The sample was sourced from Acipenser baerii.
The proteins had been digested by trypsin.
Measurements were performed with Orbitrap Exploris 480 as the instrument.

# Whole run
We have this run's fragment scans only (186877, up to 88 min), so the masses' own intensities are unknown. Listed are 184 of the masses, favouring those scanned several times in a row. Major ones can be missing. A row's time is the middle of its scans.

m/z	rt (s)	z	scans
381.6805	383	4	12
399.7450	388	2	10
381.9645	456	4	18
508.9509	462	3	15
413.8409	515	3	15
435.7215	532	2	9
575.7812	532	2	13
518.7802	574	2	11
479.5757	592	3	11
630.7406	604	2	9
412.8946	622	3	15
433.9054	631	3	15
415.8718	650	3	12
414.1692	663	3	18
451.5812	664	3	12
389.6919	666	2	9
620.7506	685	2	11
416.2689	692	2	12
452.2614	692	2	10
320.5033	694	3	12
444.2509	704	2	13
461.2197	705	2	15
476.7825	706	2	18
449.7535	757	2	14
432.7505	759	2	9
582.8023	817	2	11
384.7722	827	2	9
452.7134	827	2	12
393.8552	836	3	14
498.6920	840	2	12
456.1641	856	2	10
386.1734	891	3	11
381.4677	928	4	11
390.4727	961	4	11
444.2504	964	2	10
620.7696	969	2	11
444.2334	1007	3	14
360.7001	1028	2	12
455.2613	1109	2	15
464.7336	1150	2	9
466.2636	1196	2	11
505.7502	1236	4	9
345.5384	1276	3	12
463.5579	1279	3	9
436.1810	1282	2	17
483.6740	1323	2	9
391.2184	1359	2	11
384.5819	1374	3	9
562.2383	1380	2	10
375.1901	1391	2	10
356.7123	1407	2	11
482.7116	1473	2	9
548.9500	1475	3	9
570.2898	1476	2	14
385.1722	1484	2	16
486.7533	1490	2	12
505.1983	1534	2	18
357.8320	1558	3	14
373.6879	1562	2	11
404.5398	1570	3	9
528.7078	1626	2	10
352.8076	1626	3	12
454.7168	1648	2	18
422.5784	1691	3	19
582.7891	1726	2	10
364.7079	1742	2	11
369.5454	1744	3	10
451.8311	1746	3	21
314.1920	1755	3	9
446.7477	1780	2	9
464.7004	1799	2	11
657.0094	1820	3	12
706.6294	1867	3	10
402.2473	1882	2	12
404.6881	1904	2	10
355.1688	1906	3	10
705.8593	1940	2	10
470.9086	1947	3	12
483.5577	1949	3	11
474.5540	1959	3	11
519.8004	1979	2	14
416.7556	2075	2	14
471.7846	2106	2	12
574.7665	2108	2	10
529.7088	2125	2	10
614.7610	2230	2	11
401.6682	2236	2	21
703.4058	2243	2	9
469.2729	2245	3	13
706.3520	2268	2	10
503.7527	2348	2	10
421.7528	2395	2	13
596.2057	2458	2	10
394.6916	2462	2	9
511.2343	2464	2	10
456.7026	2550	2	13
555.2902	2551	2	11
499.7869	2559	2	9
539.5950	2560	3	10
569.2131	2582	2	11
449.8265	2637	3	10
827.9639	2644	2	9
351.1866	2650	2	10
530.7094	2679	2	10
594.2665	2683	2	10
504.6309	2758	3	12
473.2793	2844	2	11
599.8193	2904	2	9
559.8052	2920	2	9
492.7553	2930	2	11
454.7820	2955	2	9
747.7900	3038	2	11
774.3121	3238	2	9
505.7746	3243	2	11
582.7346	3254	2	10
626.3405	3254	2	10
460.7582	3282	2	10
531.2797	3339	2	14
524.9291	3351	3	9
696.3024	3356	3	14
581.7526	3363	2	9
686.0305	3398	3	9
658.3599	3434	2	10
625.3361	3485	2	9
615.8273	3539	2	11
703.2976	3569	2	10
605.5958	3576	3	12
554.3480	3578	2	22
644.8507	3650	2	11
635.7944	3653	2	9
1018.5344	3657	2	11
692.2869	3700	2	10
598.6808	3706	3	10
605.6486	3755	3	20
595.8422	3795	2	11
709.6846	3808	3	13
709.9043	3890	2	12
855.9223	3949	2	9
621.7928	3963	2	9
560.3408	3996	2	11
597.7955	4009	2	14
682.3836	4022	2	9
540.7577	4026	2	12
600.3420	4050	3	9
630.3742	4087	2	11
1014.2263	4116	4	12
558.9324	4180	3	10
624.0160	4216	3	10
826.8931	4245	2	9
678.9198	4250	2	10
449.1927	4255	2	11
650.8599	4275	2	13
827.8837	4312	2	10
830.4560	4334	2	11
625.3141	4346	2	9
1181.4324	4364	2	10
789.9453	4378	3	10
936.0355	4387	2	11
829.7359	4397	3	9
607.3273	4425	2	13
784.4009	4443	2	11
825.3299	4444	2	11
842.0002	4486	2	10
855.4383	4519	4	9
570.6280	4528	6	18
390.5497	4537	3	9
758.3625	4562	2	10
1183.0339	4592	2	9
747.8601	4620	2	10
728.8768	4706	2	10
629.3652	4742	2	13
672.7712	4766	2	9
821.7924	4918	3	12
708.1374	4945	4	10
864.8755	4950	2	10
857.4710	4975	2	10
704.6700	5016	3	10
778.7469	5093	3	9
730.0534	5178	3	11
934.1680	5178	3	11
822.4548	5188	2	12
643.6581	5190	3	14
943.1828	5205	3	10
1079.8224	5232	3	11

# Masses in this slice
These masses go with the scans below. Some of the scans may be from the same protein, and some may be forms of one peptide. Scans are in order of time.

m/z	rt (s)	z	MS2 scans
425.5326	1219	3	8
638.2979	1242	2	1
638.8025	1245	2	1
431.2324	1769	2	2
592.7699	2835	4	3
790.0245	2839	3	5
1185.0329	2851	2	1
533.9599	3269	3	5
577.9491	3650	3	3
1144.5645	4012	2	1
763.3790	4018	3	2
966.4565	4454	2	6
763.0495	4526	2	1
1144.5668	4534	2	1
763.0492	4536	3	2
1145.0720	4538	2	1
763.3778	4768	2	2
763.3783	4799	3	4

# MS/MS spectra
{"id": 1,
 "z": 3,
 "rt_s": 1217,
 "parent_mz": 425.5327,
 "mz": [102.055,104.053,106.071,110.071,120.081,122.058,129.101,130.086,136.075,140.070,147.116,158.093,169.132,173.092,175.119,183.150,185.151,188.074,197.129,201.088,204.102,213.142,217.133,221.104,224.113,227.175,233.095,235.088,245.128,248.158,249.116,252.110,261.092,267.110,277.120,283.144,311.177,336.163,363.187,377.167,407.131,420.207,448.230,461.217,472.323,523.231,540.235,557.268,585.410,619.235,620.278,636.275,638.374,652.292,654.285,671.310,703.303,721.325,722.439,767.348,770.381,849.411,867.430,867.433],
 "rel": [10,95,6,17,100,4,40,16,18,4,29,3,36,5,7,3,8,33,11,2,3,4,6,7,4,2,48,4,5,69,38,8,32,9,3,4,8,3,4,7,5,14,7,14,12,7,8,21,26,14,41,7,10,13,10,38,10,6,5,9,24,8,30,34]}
Call: MEFPVNHGDTK, 99%
Assigned peaks:
120.08: imm F
104.05: imm M
248.16: y2
233.10: a2
620.28: int PVNHGD
129.10: y1-H2O
671.31: y6
169.13: int PV-CO
867.43: y8
261.09: b2
770.38: y7
557.27: y5
110.07: imm H
130.09: y1-NH3
420.21: y4
197.13: int PV
654.29: y6-NH3
102.06: imm E
252.11: int NH
540.24: y5-NH3
849.41: y8-H2O
448.23: int PVNH
217.13: int FP-CO
173.09: y3-H2O++
245.13: int FP
363.19: y3
224.11: int NH-CO
277.12: int EF
336.16: y6++

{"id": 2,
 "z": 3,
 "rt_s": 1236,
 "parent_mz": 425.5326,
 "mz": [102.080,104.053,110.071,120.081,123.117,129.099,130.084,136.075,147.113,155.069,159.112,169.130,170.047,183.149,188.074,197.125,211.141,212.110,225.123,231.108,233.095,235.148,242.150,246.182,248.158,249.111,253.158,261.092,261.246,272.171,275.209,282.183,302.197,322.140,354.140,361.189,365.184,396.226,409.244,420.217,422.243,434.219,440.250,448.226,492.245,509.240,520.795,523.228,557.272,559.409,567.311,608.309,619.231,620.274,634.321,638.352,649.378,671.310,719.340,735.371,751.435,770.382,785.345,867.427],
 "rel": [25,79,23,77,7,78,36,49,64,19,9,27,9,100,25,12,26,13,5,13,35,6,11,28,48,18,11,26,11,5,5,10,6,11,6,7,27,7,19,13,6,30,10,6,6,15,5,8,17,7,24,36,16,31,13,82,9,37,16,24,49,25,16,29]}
The same precursor as scan 1 and at about the same time. Recurring here: that scan's b2, y2, y4, y5, y6, y7 and y8.
Call: MEFPVNHGDTK, 99%
Assigned peaks:
104.05: imm M
120.08: imm F
147.11: y1
248.16: y2
671.31: y6
130.08: y1-NH3
233.10: a2
620.27: int PVNHGD
434.22: y8++
867.43: y8
261.09: b2
770.38: y7
110.07: imm H
557.27: y5
420.22: y4

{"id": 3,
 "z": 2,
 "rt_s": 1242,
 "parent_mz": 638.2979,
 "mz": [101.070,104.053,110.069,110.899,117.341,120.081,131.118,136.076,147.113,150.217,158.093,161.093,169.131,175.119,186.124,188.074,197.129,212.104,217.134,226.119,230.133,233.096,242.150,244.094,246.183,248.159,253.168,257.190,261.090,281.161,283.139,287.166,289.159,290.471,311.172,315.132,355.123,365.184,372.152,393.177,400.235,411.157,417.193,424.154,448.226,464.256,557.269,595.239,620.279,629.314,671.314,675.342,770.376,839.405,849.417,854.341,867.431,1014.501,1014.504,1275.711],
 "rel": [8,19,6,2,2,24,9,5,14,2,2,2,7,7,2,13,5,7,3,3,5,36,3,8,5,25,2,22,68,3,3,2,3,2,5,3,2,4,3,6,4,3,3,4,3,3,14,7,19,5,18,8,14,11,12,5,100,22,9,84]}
Call: MEFPVNHGDTK picked at isotope +1, 99%
Assigned peaks:
867.43: y8
261.09: b2
233.10: a2
248.16: y2
120.08: imm F
1014.50: y9
104.05: imm M
620.28: int PVNHGD
671.31: y6
557.27: y5
770.38: y7
147.11: y1
849.42: y8-H2O
110.07: imm H
311.17: int PVN
197.13: int PV
424.15: int NHGD

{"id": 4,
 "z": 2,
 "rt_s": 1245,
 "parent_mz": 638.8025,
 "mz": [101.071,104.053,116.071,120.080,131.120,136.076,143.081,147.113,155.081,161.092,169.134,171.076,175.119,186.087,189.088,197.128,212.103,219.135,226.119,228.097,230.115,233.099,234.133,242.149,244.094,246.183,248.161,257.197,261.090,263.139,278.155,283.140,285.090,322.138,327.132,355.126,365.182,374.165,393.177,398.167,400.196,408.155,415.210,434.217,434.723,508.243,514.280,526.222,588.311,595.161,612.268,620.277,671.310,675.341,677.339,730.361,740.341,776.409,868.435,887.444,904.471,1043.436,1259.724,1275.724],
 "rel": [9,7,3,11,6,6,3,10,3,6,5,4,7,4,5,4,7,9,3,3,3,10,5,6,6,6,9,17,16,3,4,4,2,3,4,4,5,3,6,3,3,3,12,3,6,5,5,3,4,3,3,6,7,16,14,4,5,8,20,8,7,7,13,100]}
Call: MEFPVNHGDTK picked at isotope +2, 35%
Assigned peaks:
261.09: b2
120.08: imm F
233.10: a2
147.11: y1
248.16: y2
671.31: y6
104.05: imm M
434.22: y8++
408.16: b3

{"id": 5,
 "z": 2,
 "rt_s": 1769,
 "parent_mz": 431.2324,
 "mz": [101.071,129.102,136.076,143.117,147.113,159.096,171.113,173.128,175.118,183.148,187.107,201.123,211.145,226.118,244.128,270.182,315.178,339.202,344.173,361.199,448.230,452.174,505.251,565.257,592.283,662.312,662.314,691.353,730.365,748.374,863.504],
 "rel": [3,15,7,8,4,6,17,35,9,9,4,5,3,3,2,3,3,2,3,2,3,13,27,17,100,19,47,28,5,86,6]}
Call: LGVSGSWR, 99%
Assigned peaks:
592.28: y5
748.37: y7
691.35: y6
505.25: y4
171.11: b2
175.12: y1
143.12: a2
730.37: y7-H2O
187.11: int VS
344.17: y2-NH3
448.23: y3
226.12: int GVS-H2O
270.18: b3
361.20: y2
244.13: int GVS
339.20: b4-H2O

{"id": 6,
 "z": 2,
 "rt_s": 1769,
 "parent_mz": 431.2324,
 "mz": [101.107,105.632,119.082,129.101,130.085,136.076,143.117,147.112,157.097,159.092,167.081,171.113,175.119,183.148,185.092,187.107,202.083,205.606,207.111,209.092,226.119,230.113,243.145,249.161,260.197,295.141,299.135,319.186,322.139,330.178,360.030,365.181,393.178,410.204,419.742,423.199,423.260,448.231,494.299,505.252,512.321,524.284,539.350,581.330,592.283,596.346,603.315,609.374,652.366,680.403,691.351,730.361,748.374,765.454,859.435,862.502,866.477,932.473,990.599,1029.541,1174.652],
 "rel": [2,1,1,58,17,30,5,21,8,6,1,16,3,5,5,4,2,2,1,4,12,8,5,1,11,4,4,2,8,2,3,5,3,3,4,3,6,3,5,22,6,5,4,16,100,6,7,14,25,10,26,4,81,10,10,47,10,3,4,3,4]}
The same precursor as scan 5 and at about the same time. The peaks in common include scan 5's b2, y1, y3, y4, y5, y6 and y7.
Call: LGVSGSWR, 99%
Assigned peaks:
592.28: y5
748.37: y7
691.35: y6
505.25: y4
171.11: b2
159.09: imm W
143.12: a2
730.36: y7-H2O
448.23: y3
175.12: y1

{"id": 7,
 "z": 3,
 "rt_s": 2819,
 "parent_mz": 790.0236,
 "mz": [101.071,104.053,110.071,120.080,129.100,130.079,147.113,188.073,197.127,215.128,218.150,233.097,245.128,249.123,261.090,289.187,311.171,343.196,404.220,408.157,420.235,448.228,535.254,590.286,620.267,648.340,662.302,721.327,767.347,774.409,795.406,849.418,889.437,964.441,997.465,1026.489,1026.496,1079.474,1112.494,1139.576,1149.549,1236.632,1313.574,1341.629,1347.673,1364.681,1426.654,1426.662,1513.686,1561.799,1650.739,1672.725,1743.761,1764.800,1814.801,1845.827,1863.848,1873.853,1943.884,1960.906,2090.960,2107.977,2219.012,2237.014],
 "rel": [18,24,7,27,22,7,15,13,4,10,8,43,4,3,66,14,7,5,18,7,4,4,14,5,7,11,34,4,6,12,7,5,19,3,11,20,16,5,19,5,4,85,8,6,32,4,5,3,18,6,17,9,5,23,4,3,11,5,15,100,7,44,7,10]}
Compared with scan 1, the neutral mass is about 1093.47 Da heavier. Recurring here: that scan's b2. Shifted by that mass: that scan's y2 to 1341.63 (y12 here), y4 to 1513.69 (y14 here), y5 to 1650.74 (y15 here), y6 to 1764.80 (y16 here), y7 to 1863.85 (y17 here).
Call: MEFPVNHGDTKDDSFIMDAAK, 99%
Assigned peaks:
1960.91: y18
261.09: b2
2107.98: y19
233.10: a2
120.08: imm F
104.05: imm M
1764.80: y16
1112.49: y10
1513.69: y14
1650.74: y15
1943.88: y18-NH3
147.11: y1
289.19: y3
535.25: y5
648.34: y6
997.47: y9
1863.85: y17
2237.01: y20
218.15: y2
2090.96: y19-NH3
408.16: b3
2219.01: y20-H2O
110.07: imm H
795.41: y7
311.17: int PVN
1341.63: y12
197.13: int PV
245.13: int FP
448.23: int PVNH
1845.83: y17-H2O
Likely co-fragmented peptide: TLQPLHDLAADAASR [z=2] - b3 343.20, y6 590.29, y8 774.41, y9 889.44, y10 1026.50, y11 1139.58, y12 1236.63

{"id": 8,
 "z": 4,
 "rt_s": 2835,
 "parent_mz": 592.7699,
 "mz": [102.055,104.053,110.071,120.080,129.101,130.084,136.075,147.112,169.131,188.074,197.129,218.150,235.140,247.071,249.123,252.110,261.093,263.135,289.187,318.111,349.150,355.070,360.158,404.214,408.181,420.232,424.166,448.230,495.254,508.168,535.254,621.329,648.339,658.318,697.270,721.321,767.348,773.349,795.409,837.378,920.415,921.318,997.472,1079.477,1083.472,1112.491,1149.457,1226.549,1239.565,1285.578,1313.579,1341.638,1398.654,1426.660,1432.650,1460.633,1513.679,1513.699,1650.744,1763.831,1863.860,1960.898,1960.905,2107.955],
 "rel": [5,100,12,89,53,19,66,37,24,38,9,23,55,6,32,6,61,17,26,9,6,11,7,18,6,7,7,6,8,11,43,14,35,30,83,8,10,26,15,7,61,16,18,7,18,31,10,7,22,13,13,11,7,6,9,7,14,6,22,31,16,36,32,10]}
Same neutral mass as scan 7, in a different charge state and at about the same time. Shared peaks include that scan's y9, y10, y12, y14, y15, y17, y18 and y19.
Call: MEFPVNHGDTKDDSFIMDAAK, 99%
Assigned peaks:
104.05: imm M
120.08: imm F
261.09: b2
129.10: y1-H2O
535.25: y5
147.11: y1
648.34: y6
1960.91: y18
1112.49: y10
289.19: y3
218.15: y2
1650.74: y15
130.08: y1-NH3
997.47: y9
404.21: y4
1863.86: y17
795.41: y7
1513.68: y14
110.07: imm H
1341.64: y12
2107.96: y19
197.13: int PV
318.11: int MDA
360.16: int IMD
837.38: b7-H2O
252.11: int NH
448.23: int PVNH
102.06: imm E
Likely co-fragmented peptide: VYFDYGQYK [z=2] - y4 495.25, y5 658.32, y6 773.35, y7 920.42, y8 1083.47

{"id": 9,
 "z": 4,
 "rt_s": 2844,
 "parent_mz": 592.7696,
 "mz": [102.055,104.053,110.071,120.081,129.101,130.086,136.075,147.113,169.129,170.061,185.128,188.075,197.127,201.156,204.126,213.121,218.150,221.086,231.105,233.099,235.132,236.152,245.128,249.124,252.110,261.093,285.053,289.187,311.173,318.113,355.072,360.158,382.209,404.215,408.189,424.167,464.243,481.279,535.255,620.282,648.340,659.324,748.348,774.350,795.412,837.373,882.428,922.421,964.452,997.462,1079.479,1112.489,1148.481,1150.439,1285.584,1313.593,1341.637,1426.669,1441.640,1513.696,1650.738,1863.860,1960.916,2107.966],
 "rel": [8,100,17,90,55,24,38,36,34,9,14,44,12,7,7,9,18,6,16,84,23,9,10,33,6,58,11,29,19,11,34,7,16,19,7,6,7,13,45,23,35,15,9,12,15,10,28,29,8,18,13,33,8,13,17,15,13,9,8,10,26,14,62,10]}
The same neutral mass as scan 7, in a different charge state and at about the same time. Shared peaks include scan 7's y9, y10, y12, y14, y15, y17, y18 and y19.
Call: MEFPVNHGDTKDDSFIMDAAK, 99%
Assigned peaks:
104.05: imm M
120.08: imm F
233.10: a2
1960.92: y18
261.09: b2
129.10: y1-H2O
535.26: y5
147.11: y1
648.34: y6
1112.49: y10
289.19: y3
882.43: y8
1650.74: y15
130.09: y1-NH3
620.28: b11-NH3++
404.22: y4
311.17: int PVN
997.46: y9
218.15: y2
110.07: imm H
795.41: y7
1863.86: y17
1341.64: y12
197.13: int PV
318.11: int MDA
1513.70: y14
245.13: int FP
2107.97: y19
837.37: b7-H2O
748.35: y14-H2O++
102.06: imm E
360.16: int IMD
252.11: int NH

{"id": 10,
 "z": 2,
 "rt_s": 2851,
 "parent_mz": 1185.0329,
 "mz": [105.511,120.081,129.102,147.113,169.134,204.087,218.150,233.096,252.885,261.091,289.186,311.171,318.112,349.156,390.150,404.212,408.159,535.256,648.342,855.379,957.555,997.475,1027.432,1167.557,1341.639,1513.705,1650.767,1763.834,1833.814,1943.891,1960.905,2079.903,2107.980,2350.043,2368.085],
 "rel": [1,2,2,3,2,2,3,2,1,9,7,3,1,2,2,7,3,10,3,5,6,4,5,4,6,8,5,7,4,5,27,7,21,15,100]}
Call: MEFPVNHGDTKDDSFIMDAAK picked at isotope +1, 99%
Assigned peaks:
1960.91: y18
2107.98: y19
535.26: y5
261.09: b2
1513.71: y14
2079.90: b18
289.19: y3
404.21: y4
1341.64: y12
855.38: b7
1027.43: b9
1943.89: y18-NH3
1650.77: y15
1833.81: b16
997.48: y9
648.34: y6
408.16: b3
218.15: y2
311.17: int PVN
147.11: y1
129.10: y1-H2O
120.08: imm F
233.10: a2
390.15: b3-H2O
318.11: int MDA

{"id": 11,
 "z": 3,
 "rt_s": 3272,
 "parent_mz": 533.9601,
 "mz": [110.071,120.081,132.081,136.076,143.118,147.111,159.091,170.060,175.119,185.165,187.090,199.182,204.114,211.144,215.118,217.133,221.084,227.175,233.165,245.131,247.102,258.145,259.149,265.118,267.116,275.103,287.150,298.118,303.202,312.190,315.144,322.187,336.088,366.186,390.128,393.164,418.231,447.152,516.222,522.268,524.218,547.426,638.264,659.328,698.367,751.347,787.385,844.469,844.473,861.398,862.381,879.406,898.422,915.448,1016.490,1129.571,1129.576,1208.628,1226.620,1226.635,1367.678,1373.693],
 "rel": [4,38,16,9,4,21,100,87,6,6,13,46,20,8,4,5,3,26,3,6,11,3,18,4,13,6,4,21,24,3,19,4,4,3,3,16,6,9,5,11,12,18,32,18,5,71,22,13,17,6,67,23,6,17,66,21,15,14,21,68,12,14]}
Call: LLFPLTQQHEAFR, 99%
Assigned peaks:
1226.64: y10
1016.49: y8
199.18: a2
120.08: imm F
227.18: b2
787.39: y6
659.33: y5
915.45: y7
1129.58: y9
1373.69: y11
1208.63: y10-H2O
522.27: y4
175.12: y1
898.42: y7-NH3
110.07: imm H
322.19: y2
312.19: int PLT

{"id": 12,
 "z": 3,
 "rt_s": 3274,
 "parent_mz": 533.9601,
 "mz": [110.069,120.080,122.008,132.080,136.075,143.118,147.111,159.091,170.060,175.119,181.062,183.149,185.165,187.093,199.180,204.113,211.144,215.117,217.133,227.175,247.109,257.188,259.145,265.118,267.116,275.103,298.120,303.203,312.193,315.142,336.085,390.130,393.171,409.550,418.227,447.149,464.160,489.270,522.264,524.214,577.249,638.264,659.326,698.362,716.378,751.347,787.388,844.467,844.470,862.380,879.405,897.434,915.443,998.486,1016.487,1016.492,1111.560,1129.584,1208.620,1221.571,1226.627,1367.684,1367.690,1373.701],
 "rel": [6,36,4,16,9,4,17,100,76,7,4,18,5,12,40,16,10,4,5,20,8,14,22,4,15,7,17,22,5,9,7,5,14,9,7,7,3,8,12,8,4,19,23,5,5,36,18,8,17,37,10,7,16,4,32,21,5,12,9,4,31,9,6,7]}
The same precursor as scan 11 and at about the same time. The peaks in common include that scan's y4, y5, y6, y7, y8, y9, y10 and y11.
Call: LLFPLTQQHEAFR, 99%
Assigned peaks:
199.18: a2
120.08: imm F
1226.63: y10
659.33: y5
1016.49: y8
227.18: b2
787.39: y6
915.44: y7
1129.58: y9
522.26: y4
1208.62: y10-H2O
409.55: y10+++
897.43: y7-H2O
1373.70: y11
175.12: y1
110.07: imm H
312.19: int PLT
1111.56: y9-H2O
998.49: y8-H2O

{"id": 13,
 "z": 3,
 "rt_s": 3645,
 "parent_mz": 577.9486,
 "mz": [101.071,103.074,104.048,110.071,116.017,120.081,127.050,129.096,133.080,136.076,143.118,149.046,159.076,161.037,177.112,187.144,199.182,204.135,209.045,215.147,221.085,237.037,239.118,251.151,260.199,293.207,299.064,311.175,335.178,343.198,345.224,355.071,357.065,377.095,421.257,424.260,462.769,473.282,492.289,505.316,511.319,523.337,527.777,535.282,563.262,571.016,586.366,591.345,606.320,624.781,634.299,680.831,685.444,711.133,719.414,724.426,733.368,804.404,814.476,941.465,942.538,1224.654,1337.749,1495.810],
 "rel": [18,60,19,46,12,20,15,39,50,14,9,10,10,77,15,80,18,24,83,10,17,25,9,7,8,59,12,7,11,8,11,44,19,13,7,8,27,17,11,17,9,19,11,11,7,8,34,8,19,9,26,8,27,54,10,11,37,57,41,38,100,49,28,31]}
Call: SC[Methylthio]GTIGLLHAVANNMGK, 99%
Assigned peaks:
209.05: a2
804.40: y8
1224.65: y12
110.07: imm H
941.47: y9
733.37: y7
1495.81: y15
1337.75: y13
634.30: y6
237.04: b2
204.14: y2
377.10: b4-H2O
527.78: y10++
335.18: y3
563.26: y5
421.26: int GLLH

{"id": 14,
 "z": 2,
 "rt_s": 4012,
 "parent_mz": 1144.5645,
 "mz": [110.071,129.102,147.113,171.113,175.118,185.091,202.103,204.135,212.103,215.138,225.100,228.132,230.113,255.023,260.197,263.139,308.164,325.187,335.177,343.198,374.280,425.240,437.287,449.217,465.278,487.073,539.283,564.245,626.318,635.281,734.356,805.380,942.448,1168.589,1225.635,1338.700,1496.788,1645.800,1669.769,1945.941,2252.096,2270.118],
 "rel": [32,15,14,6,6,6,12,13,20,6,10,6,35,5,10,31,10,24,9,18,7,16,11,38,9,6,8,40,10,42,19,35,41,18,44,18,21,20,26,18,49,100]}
Call: QTIVNSC[Methylthio]GTIGLLHAVAN[Deamidated]NMGK, 98%
Assigned peaks:
1225.64: y12
635.28: y6
942.45: y9
564.25: y5
449.22: y4
805.38: y8
230.11: b2
110.07: imm H
325.19: b3-H2O
1496.79: y15
212.10: b2-H2O
1645.80: y16
734.36: y7
1945.94: y19
343.20: b3
425.24: b4-NH3
129.10: y1-H2O
147.11: y1
204.14: y2
626.32: b6-NH3
335.18: y3
539.28: b5-NH3
171.11: int IG
215.14: int TI

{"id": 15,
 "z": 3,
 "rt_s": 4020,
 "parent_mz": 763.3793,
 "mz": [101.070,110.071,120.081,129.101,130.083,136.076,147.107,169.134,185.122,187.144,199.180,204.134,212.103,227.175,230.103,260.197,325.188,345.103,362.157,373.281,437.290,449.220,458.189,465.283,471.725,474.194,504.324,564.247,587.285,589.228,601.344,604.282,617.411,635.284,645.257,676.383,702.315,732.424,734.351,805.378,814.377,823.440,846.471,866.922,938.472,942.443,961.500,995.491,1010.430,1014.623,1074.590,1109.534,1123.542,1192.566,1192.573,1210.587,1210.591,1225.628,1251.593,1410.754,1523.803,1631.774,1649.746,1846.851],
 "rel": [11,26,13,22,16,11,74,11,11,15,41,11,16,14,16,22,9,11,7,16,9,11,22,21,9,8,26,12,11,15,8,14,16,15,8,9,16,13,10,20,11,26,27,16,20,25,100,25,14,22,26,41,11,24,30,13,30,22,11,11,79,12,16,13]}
The same neutral mass as scan 14, in a different charge state and at about the same time. Shared peaks include scan 14's y2, y4, y5, y6, y7, y8, y9 and y12.
Call: QTIVNSC[Methylthio]GTIGLLHAVAN[Deamidated]NMGK, 85%
Assigned peaks:
110.07: imm H
942.44: y9
1225.63: y12
129.10: y1-H2O
805.38: y8
866.92: y17++
212.10: b2-H2O
635.28: y6
1846.85: y18
564.25: y5
814.38: y16-H2O++
204.13: y2
101.07: a1
449.22: y4
734.35: y7
325.19: b3-H2O
471.73: y9++

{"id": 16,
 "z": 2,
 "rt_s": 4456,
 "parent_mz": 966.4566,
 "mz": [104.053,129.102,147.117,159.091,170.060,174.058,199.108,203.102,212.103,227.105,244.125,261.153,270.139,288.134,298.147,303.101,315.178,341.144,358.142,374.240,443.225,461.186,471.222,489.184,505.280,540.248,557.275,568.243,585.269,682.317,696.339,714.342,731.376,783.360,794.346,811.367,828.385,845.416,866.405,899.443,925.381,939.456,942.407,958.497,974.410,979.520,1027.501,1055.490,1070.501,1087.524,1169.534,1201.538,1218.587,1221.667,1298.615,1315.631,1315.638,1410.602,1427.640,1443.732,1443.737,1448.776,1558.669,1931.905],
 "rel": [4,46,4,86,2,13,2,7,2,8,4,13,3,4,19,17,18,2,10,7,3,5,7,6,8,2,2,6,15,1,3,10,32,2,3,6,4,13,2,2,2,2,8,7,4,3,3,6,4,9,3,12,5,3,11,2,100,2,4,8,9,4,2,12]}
Call: [Acetyl]-MEWKPMEINPEMLNK, 99%
Assigned peaks:
1315.64: y11
159.09: imm W
129.10: y1-H2O
731.38: y6
303.10: b2
585.27: int PMEIN
845.42: y7
174.06: b1
261.15: y2
1931.91: p
1201.54: b9
358.14: int PME
1443.73: y12
505.28: y4
958.50: y8
374.24: y3
489.18: b3
1218.59: y10
461.19: a3
828.39: y7-NH3
974.41: b7
1427.64: b11
104.05: imm M
1558.67: b12
341.14: int NPE
212.10: int NP
1410.60: b11-NH3

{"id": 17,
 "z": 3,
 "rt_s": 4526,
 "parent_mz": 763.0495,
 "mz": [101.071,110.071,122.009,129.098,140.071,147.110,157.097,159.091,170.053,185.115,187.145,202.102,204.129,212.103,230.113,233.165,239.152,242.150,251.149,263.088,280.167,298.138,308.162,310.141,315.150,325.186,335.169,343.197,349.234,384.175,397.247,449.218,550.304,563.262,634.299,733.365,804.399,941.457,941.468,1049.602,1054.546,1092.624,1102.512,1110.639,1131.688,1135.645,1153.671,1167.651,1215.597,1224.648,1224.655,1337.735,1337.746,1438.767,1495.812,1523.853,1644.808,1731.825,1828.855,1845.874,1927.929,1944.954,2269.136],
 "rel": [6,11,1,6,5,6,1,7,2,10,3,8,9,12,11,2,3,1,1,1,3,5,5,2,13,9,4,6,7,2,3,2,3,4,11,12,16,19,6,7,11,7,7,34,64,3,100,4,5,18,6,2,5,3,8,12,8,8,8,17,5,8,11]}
Compared with scan 14, this peptide measures about 0.99 Da lighter. Recurring here: that scan's b2, b3, y1, y3 and y4. Shifted by that mass: scan 14's y5 to 563.26, y6 to 634.30, y7 to 733.37, y8 to 804.40, y9 to 941.46.
Call: QTIVNSC[Methylthio]GTIGLLHAVANNMGK, 99%
Assigned peaks:
941.46: y9
1845.87: y18
804.40: y8
212.10: b2-H2O
733.37: y7
230.11: b2
1054.55: y10
110.07: imm H
634.30: y6
325.19: b3-H2O
1644.81: y16
1828.86: y18-NH3
1495.81: y15
1944.95: y19
1731.83: y17
1102.51: b11-H2O
147.11: y1
343.20: b3
101.07: a1
1224.66: y12
1927.93: y19-NH3
1215.60: b12-H2O
563.26: y5
1167.65: y11
335.17: y3
1438.77: y14
1337.74: y13
449.22: y4
242.15: int AVA

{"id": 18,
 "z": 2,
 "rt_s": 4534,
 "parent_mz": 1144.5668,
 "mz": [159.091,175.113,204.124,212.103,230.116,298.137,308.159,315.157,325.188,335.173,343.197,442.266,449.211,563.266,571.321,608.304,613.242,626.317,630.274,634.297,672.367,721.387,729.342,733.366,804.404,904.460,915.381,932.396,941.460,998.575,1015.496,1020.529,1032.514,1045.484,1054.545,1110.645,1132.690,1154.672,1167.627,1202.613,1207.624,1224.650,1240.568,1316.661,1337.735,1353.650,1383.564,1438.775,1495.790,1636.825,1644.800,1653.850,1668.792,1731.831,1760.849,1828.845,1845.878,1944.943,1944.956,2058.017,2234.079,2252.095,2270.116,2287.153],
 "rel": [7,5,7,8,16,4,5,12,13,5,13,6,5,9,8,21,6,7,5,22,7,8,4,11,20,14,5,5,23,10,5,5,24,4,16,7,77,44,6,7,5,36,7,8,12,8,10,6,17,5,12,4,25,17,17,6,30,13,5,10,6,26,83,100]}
Call: QTIVNSC[Methylthio]GTIGLLHAVANNMGK picked at isotope +1, 99%
Assigned peaks:
1224.65: y12
1845.88: y18
941.46: y9
634.30: y6
804.40: y8
1731.83: y17
1495.79: y15
230.12: b2
1054.55: y10
1944.94: y19
325.19: b3-H2O
343.20: b3
1644.80: y16
1337.74: y13
733.37: y7
2058.02: y20
563.27: y5
212.10: b2-H2O
626.32: b6-NH3
1828.85: y18-NH3
1167.63: y11
1438.78: y14
442.27: b4
335.17: y3
932.40: b9-H2O
1207.62: y12-NH3
1636.83: b16-NH3
1653.85: b16
1045.48: b10-H2O

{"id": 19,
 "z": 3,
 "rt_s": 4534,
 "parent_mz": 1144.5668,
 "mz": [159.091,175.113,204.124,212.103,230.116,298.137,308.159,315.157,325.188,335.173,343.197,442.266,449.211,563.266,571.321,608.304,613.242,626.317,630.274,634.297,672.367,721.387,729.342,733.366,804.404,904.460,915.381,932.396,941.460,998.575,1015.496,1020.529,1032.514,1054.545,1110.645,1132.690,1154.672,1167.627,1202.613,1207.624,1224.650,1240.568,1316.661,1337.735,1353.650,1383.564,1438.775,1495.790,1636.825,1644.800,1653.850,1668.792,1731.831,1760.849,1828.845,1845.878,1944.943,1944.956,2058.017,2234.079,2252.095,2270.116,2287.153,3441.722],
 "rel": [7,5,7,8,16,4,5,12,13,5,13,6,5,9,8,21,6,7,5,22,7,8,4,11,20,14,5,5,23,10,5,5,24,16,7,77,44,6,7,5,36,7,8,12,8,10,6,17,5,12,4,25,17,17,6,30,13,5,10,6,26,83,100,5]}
Call: QTIVNSC[Methylthio]GT[Dehydrated]IGLLHAVANNM[Oxidation]GKLEFENDSALK, 15%; QTIVNSC[Methylthio]GTIGLLHAVANNM[Oxidation]GKLEFEND[Dehydrated]SALK, 5%; QTIVNSC[Methylthio]GTIGLLHAVANNM[Oxidation]GKLE[Dehydrated]FENDSALK, 5%
Positional isomers that this scan does not fully resolve.
Assigned peaks (top candidate):
230.12: b2
325.19: b3-H2O
343.20: b3
733.37: b14++
212.10: b2-H2O
626.32: b6-NH3
442.27: b4
932.40: b9

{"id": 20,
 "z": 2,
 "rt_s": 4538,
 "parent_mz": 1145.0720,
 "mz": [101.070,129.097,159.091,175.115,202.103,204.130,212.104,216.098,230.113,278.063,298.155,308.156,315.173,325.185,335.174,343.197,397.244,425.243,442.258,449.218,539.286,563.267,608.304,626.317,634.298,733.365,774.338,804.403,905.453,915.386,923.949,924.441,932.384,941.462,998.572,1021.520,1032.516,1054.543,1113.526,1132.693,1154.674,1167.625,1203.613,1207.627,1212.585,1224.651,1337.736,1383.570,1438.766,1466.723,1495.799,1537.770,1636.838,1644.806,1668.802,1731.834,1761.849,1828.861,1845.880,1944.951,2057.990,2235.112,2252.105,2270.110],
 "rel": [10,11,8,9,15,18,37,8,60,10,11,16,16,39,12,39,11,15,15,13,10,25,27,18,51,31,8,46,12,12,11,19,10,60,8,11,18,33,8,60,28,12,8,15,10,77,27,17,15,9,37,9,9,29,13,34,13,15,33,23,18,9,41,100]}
Call: QTIVNSC[Methylthio]GTIGLLHAVANNMGK picked at isotope +2, 99%
Assigned peaks:
1224.65: y12
941.46: y9
230.11: b2
634.30: y6
804.40: y8
325.19: b3-H2O
343.20: b3
1495.80: y15
212.10: b2-H2O
1731.83: y17
1054.54: y10
1845.88: y18
733.37: y7
1644.81: y16
1337.74: y13
1944.95: y19
924.44: y9-NH3
626.32: b6-NH3
1207.63: y12-NH3
425.24: b4-NH3
1828.86: y18-NH3
449.22: y4
1167.63: y11
335.17: y3
539.29: b5-NH3
101.07: a1
1466.72: b14-NH3

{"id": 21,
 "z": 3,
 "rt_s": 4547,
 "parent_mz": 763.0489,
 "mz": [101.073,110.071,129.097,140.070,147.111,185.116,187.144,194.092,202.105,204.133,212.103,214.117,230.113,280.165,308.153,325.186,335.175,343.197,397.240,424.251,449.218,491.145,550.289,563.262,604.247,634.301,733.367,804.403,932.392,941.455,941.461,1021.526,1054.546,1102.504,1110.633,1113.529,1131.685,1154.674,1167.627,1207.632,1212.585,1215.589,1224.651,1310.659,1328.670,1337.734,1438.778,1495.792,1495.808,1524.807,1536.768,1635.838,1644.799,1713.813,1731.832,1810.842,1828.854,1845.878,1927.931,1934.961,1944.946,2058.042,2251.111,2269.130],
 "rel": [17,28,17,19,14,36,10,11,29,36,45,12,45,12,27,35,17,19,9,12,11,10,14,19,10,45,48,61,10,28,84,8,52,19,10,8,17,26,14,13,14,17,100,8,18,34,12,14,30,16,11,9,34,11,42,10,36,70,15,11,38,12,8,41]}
Same precursor as scan 17 and at about the same time. The peaks in common include that scan's y12, y13, y14, y15, y16, y17, y18 and y19.
Call: QTIVNSC[Methylthio]GTIGLLHAVANNMGK, 99%
Assigned peaks:
1224.65: y12
941.46: y9
1845.88: y18
804.40: y8
1054.55: y10
733.37: y7
634.30: y6
212.10: b2-H2O
230.11: b2
1731.83: y17
1944.95: y19
204.13: y2
1828.85: y18-NH3
325.19: b3-H2O
1337.73: y13
1644.80: y16
1495.81: y15
110.07: imm H
563.26: y5
343.20: b3
1102.50: b11-H2O
1328.67: b13-H2O
1215.59: b12-H2O
335.18: y3
1927.93: y19-NH3
1167.63: y11
147.11: y1
1207.63: y12-NH3
214.12: int VN
1438.78: y14
424.25: b4-H2O
2058.04: y20
1536.77: b15-H2O
449.22: y4
1934.96: b19-H2O
1713.81: y17-H2O
932.39: b9-H2O
1635.84: b16-H2O

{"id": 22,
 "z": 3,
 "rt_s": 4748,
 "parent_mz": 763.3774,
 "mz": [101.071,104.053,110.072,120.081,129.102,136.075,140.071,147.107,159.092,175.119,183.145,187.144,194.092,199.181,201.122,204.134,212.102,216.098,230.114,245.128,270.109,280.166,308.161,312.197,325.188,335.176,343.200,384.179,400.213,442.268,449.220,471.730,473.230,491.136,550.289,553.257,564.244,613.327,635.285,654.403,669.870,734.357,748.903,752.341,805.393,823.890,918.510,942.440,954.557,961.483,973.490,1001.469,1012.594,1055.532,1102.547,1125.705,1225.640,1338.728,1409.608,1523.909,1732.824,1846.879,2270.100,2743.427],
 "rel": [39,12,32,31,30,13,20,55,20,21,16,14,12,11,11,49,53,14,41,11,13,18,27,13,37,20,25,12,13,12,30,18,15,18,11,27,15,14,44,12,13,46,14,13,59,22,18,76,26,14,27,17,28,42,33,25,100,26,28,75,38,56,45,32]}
The same neutral mass as scan 14, in a different charge state, but 12 min later. The peaks in common include scan 14's y3, y4, y5, y6, y7, y8, y9 and y12.
Call: QTIVNSC[Methylthio]GTIGLLHAVAN[Deamidated]NMGK, 95%
Assigned peaks:
1225.64: y12
942.44: y9
805.39: y8
1846.88: y18
212.10: b2-H2O
204.13: y2
734.36: y7
635.29: y6
1055.53: y10
230.11: b2
101.07: a1
1732.82: y17
325.19: b3-H2O
110.07: imm H
449.22: y4
129.10: y1-H2O
1338.73: y13
343.20: b3
335.18: y3
471.73: y9++
564.24: y5
748.90: y15++
613.33: y12++
669.87: y13++
442.27: b4
104.05: imm M

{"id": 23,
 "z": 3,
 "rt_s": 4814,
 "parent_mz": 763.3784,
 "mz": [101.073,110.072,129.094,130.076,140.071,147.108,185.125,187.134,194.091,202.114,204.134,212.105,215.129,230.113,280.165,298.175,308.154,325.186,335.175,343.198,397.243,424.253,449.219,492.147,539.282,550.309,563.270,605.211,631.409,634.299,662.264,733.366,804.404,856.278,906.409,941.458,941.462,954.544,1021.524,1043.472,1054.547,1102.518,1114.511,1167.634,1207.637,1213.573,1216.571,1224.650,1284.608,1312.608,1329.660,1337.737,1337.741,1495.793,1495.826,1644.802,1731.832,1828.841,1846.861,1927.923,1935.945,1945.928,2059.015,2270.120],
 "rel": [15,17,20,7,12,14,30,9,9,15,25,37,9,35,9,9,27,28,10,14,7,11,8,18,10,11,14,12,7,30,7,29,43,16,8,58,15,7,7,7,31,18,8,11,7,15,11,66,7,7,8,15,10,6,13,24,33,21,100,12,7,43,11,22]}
The same neutral mass as scan 14, at another charge, but 13 min later. A modification may sit on another residue here, which would move the fragments between the two sites. Recurring here: scan 14's b2, b3, y2, y3, y4 and y19.
Call: QTIVN[Deamidated]SC[Methylthio]GTIGLLHAVANNMGK, 85%; QTIVNSC[Methylthio]GTIGLLHAVANNMGK picked at isotope +1, 15%
Either deamidation, or the instrument picked a heavier isotope.
Assigned peaks (top candidate):
1846.86: y18
1224.65: y12
804.40: y8
1945.93: y19
212.11: b2-H2O
230.11: b2
1731.83: y17
1054.55: y10
634.30: y6
733.37: y7
325.19: b3-H2O
204.13: y2
1644.80: y16
1828.84: y18-H2O
110.07: imm H
941.46: y9
1337.74: y13
101.07: a1
343.20: b3
1927.92: y19-H2O
2059.02: y20
1167.63: y11
1216.57: b12-H2O
424.25: b4-H2O
335.18: y3
539.28: b5-H2O
449.22: y4
1329.66: b13-H2O
1935.95: b19-H2O
1495.79: y15

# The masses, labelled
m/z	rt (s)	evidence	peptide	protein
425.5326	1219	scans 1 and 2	MEFPVNHGDTK	a variant or close relative of Uchl1
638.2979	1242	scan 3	MEFPVNHGDTK picked at isotope +1	a variant or close relative of Uchl1
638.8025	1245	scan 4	MEFPVNHGDTK picked at isotope +2 (only a guess)	a variant or close relative of Uchl1, if the peptide is right
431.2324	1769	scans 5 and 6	LGVSGSWR	Uchl1
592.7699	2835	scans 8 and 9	MEFPVNHGDTKDDSFIMDAAK	a variant or close relative of Uchl1
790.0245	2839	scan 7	MEFPVNHGDTKDDSFIMDAAK	a variant or close relative of Uchl1
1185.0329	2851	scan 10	MEFPVNHGDTKDDSFIMDAAK picked at isotope +1	a variant or close relative of Uchl1
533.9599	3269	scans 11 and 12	LLFPLTQQHEAFR	Uchl1
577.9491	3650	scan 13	SC[Methylthio]GTIGLLHAVANNMGK	Uchl1
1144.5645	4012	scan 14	QTIVNSC[Methylthio]GTIGLLHAVAN[Deamidated]NMGK	Uchl1
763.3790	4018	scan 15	QTIVNSC[Methylthio]GTIGLLHAVAN[Deamidated]NMGK	Uchl1
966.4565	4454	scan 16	[Acetyl]-MEWKPMEINPEMLNK	Uchl1
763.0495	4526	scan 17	QTIVNSC[Methylthio]GTIGLLHAVANNMGK	Uchl1
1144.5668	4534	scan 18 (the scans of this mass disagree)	QTIVNSC[Methylthio]GTIGLLHAVANNMGK picked at isotope +1	Uchl1
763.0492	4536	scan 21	QTIVNSC[Methylthio]GTIGLLHAVANNMGK	Uchl1
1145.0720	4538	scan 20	QTIVNSC[Methylthio]GTIGLLHAVANNMGK picked at isotope +2	Uchl1
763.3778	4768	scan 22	QTIVNSC[Methylthio]GTIGLLHAVAN[Deamidated]NMGK	Uchl1
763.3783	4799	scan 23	QTIVN[Deamidated]SC[Methylthio]GTIGLLHAVANNMGK	Uchl1

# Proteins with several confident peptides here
- Scans 1, 2, 3, 5, 6, 7, 8, 9, 10, 11, 12, 13, 14, 15, 16, 17, 18, 20, 21, 22 and 23: 7 peptides of Ubiquitin carboxyl-terminal hydrolase (Uchl1, A0AAD8LV68, Acipenser oxyrinchus) or of its close relatives. Scans 4 and 19 may belong here too.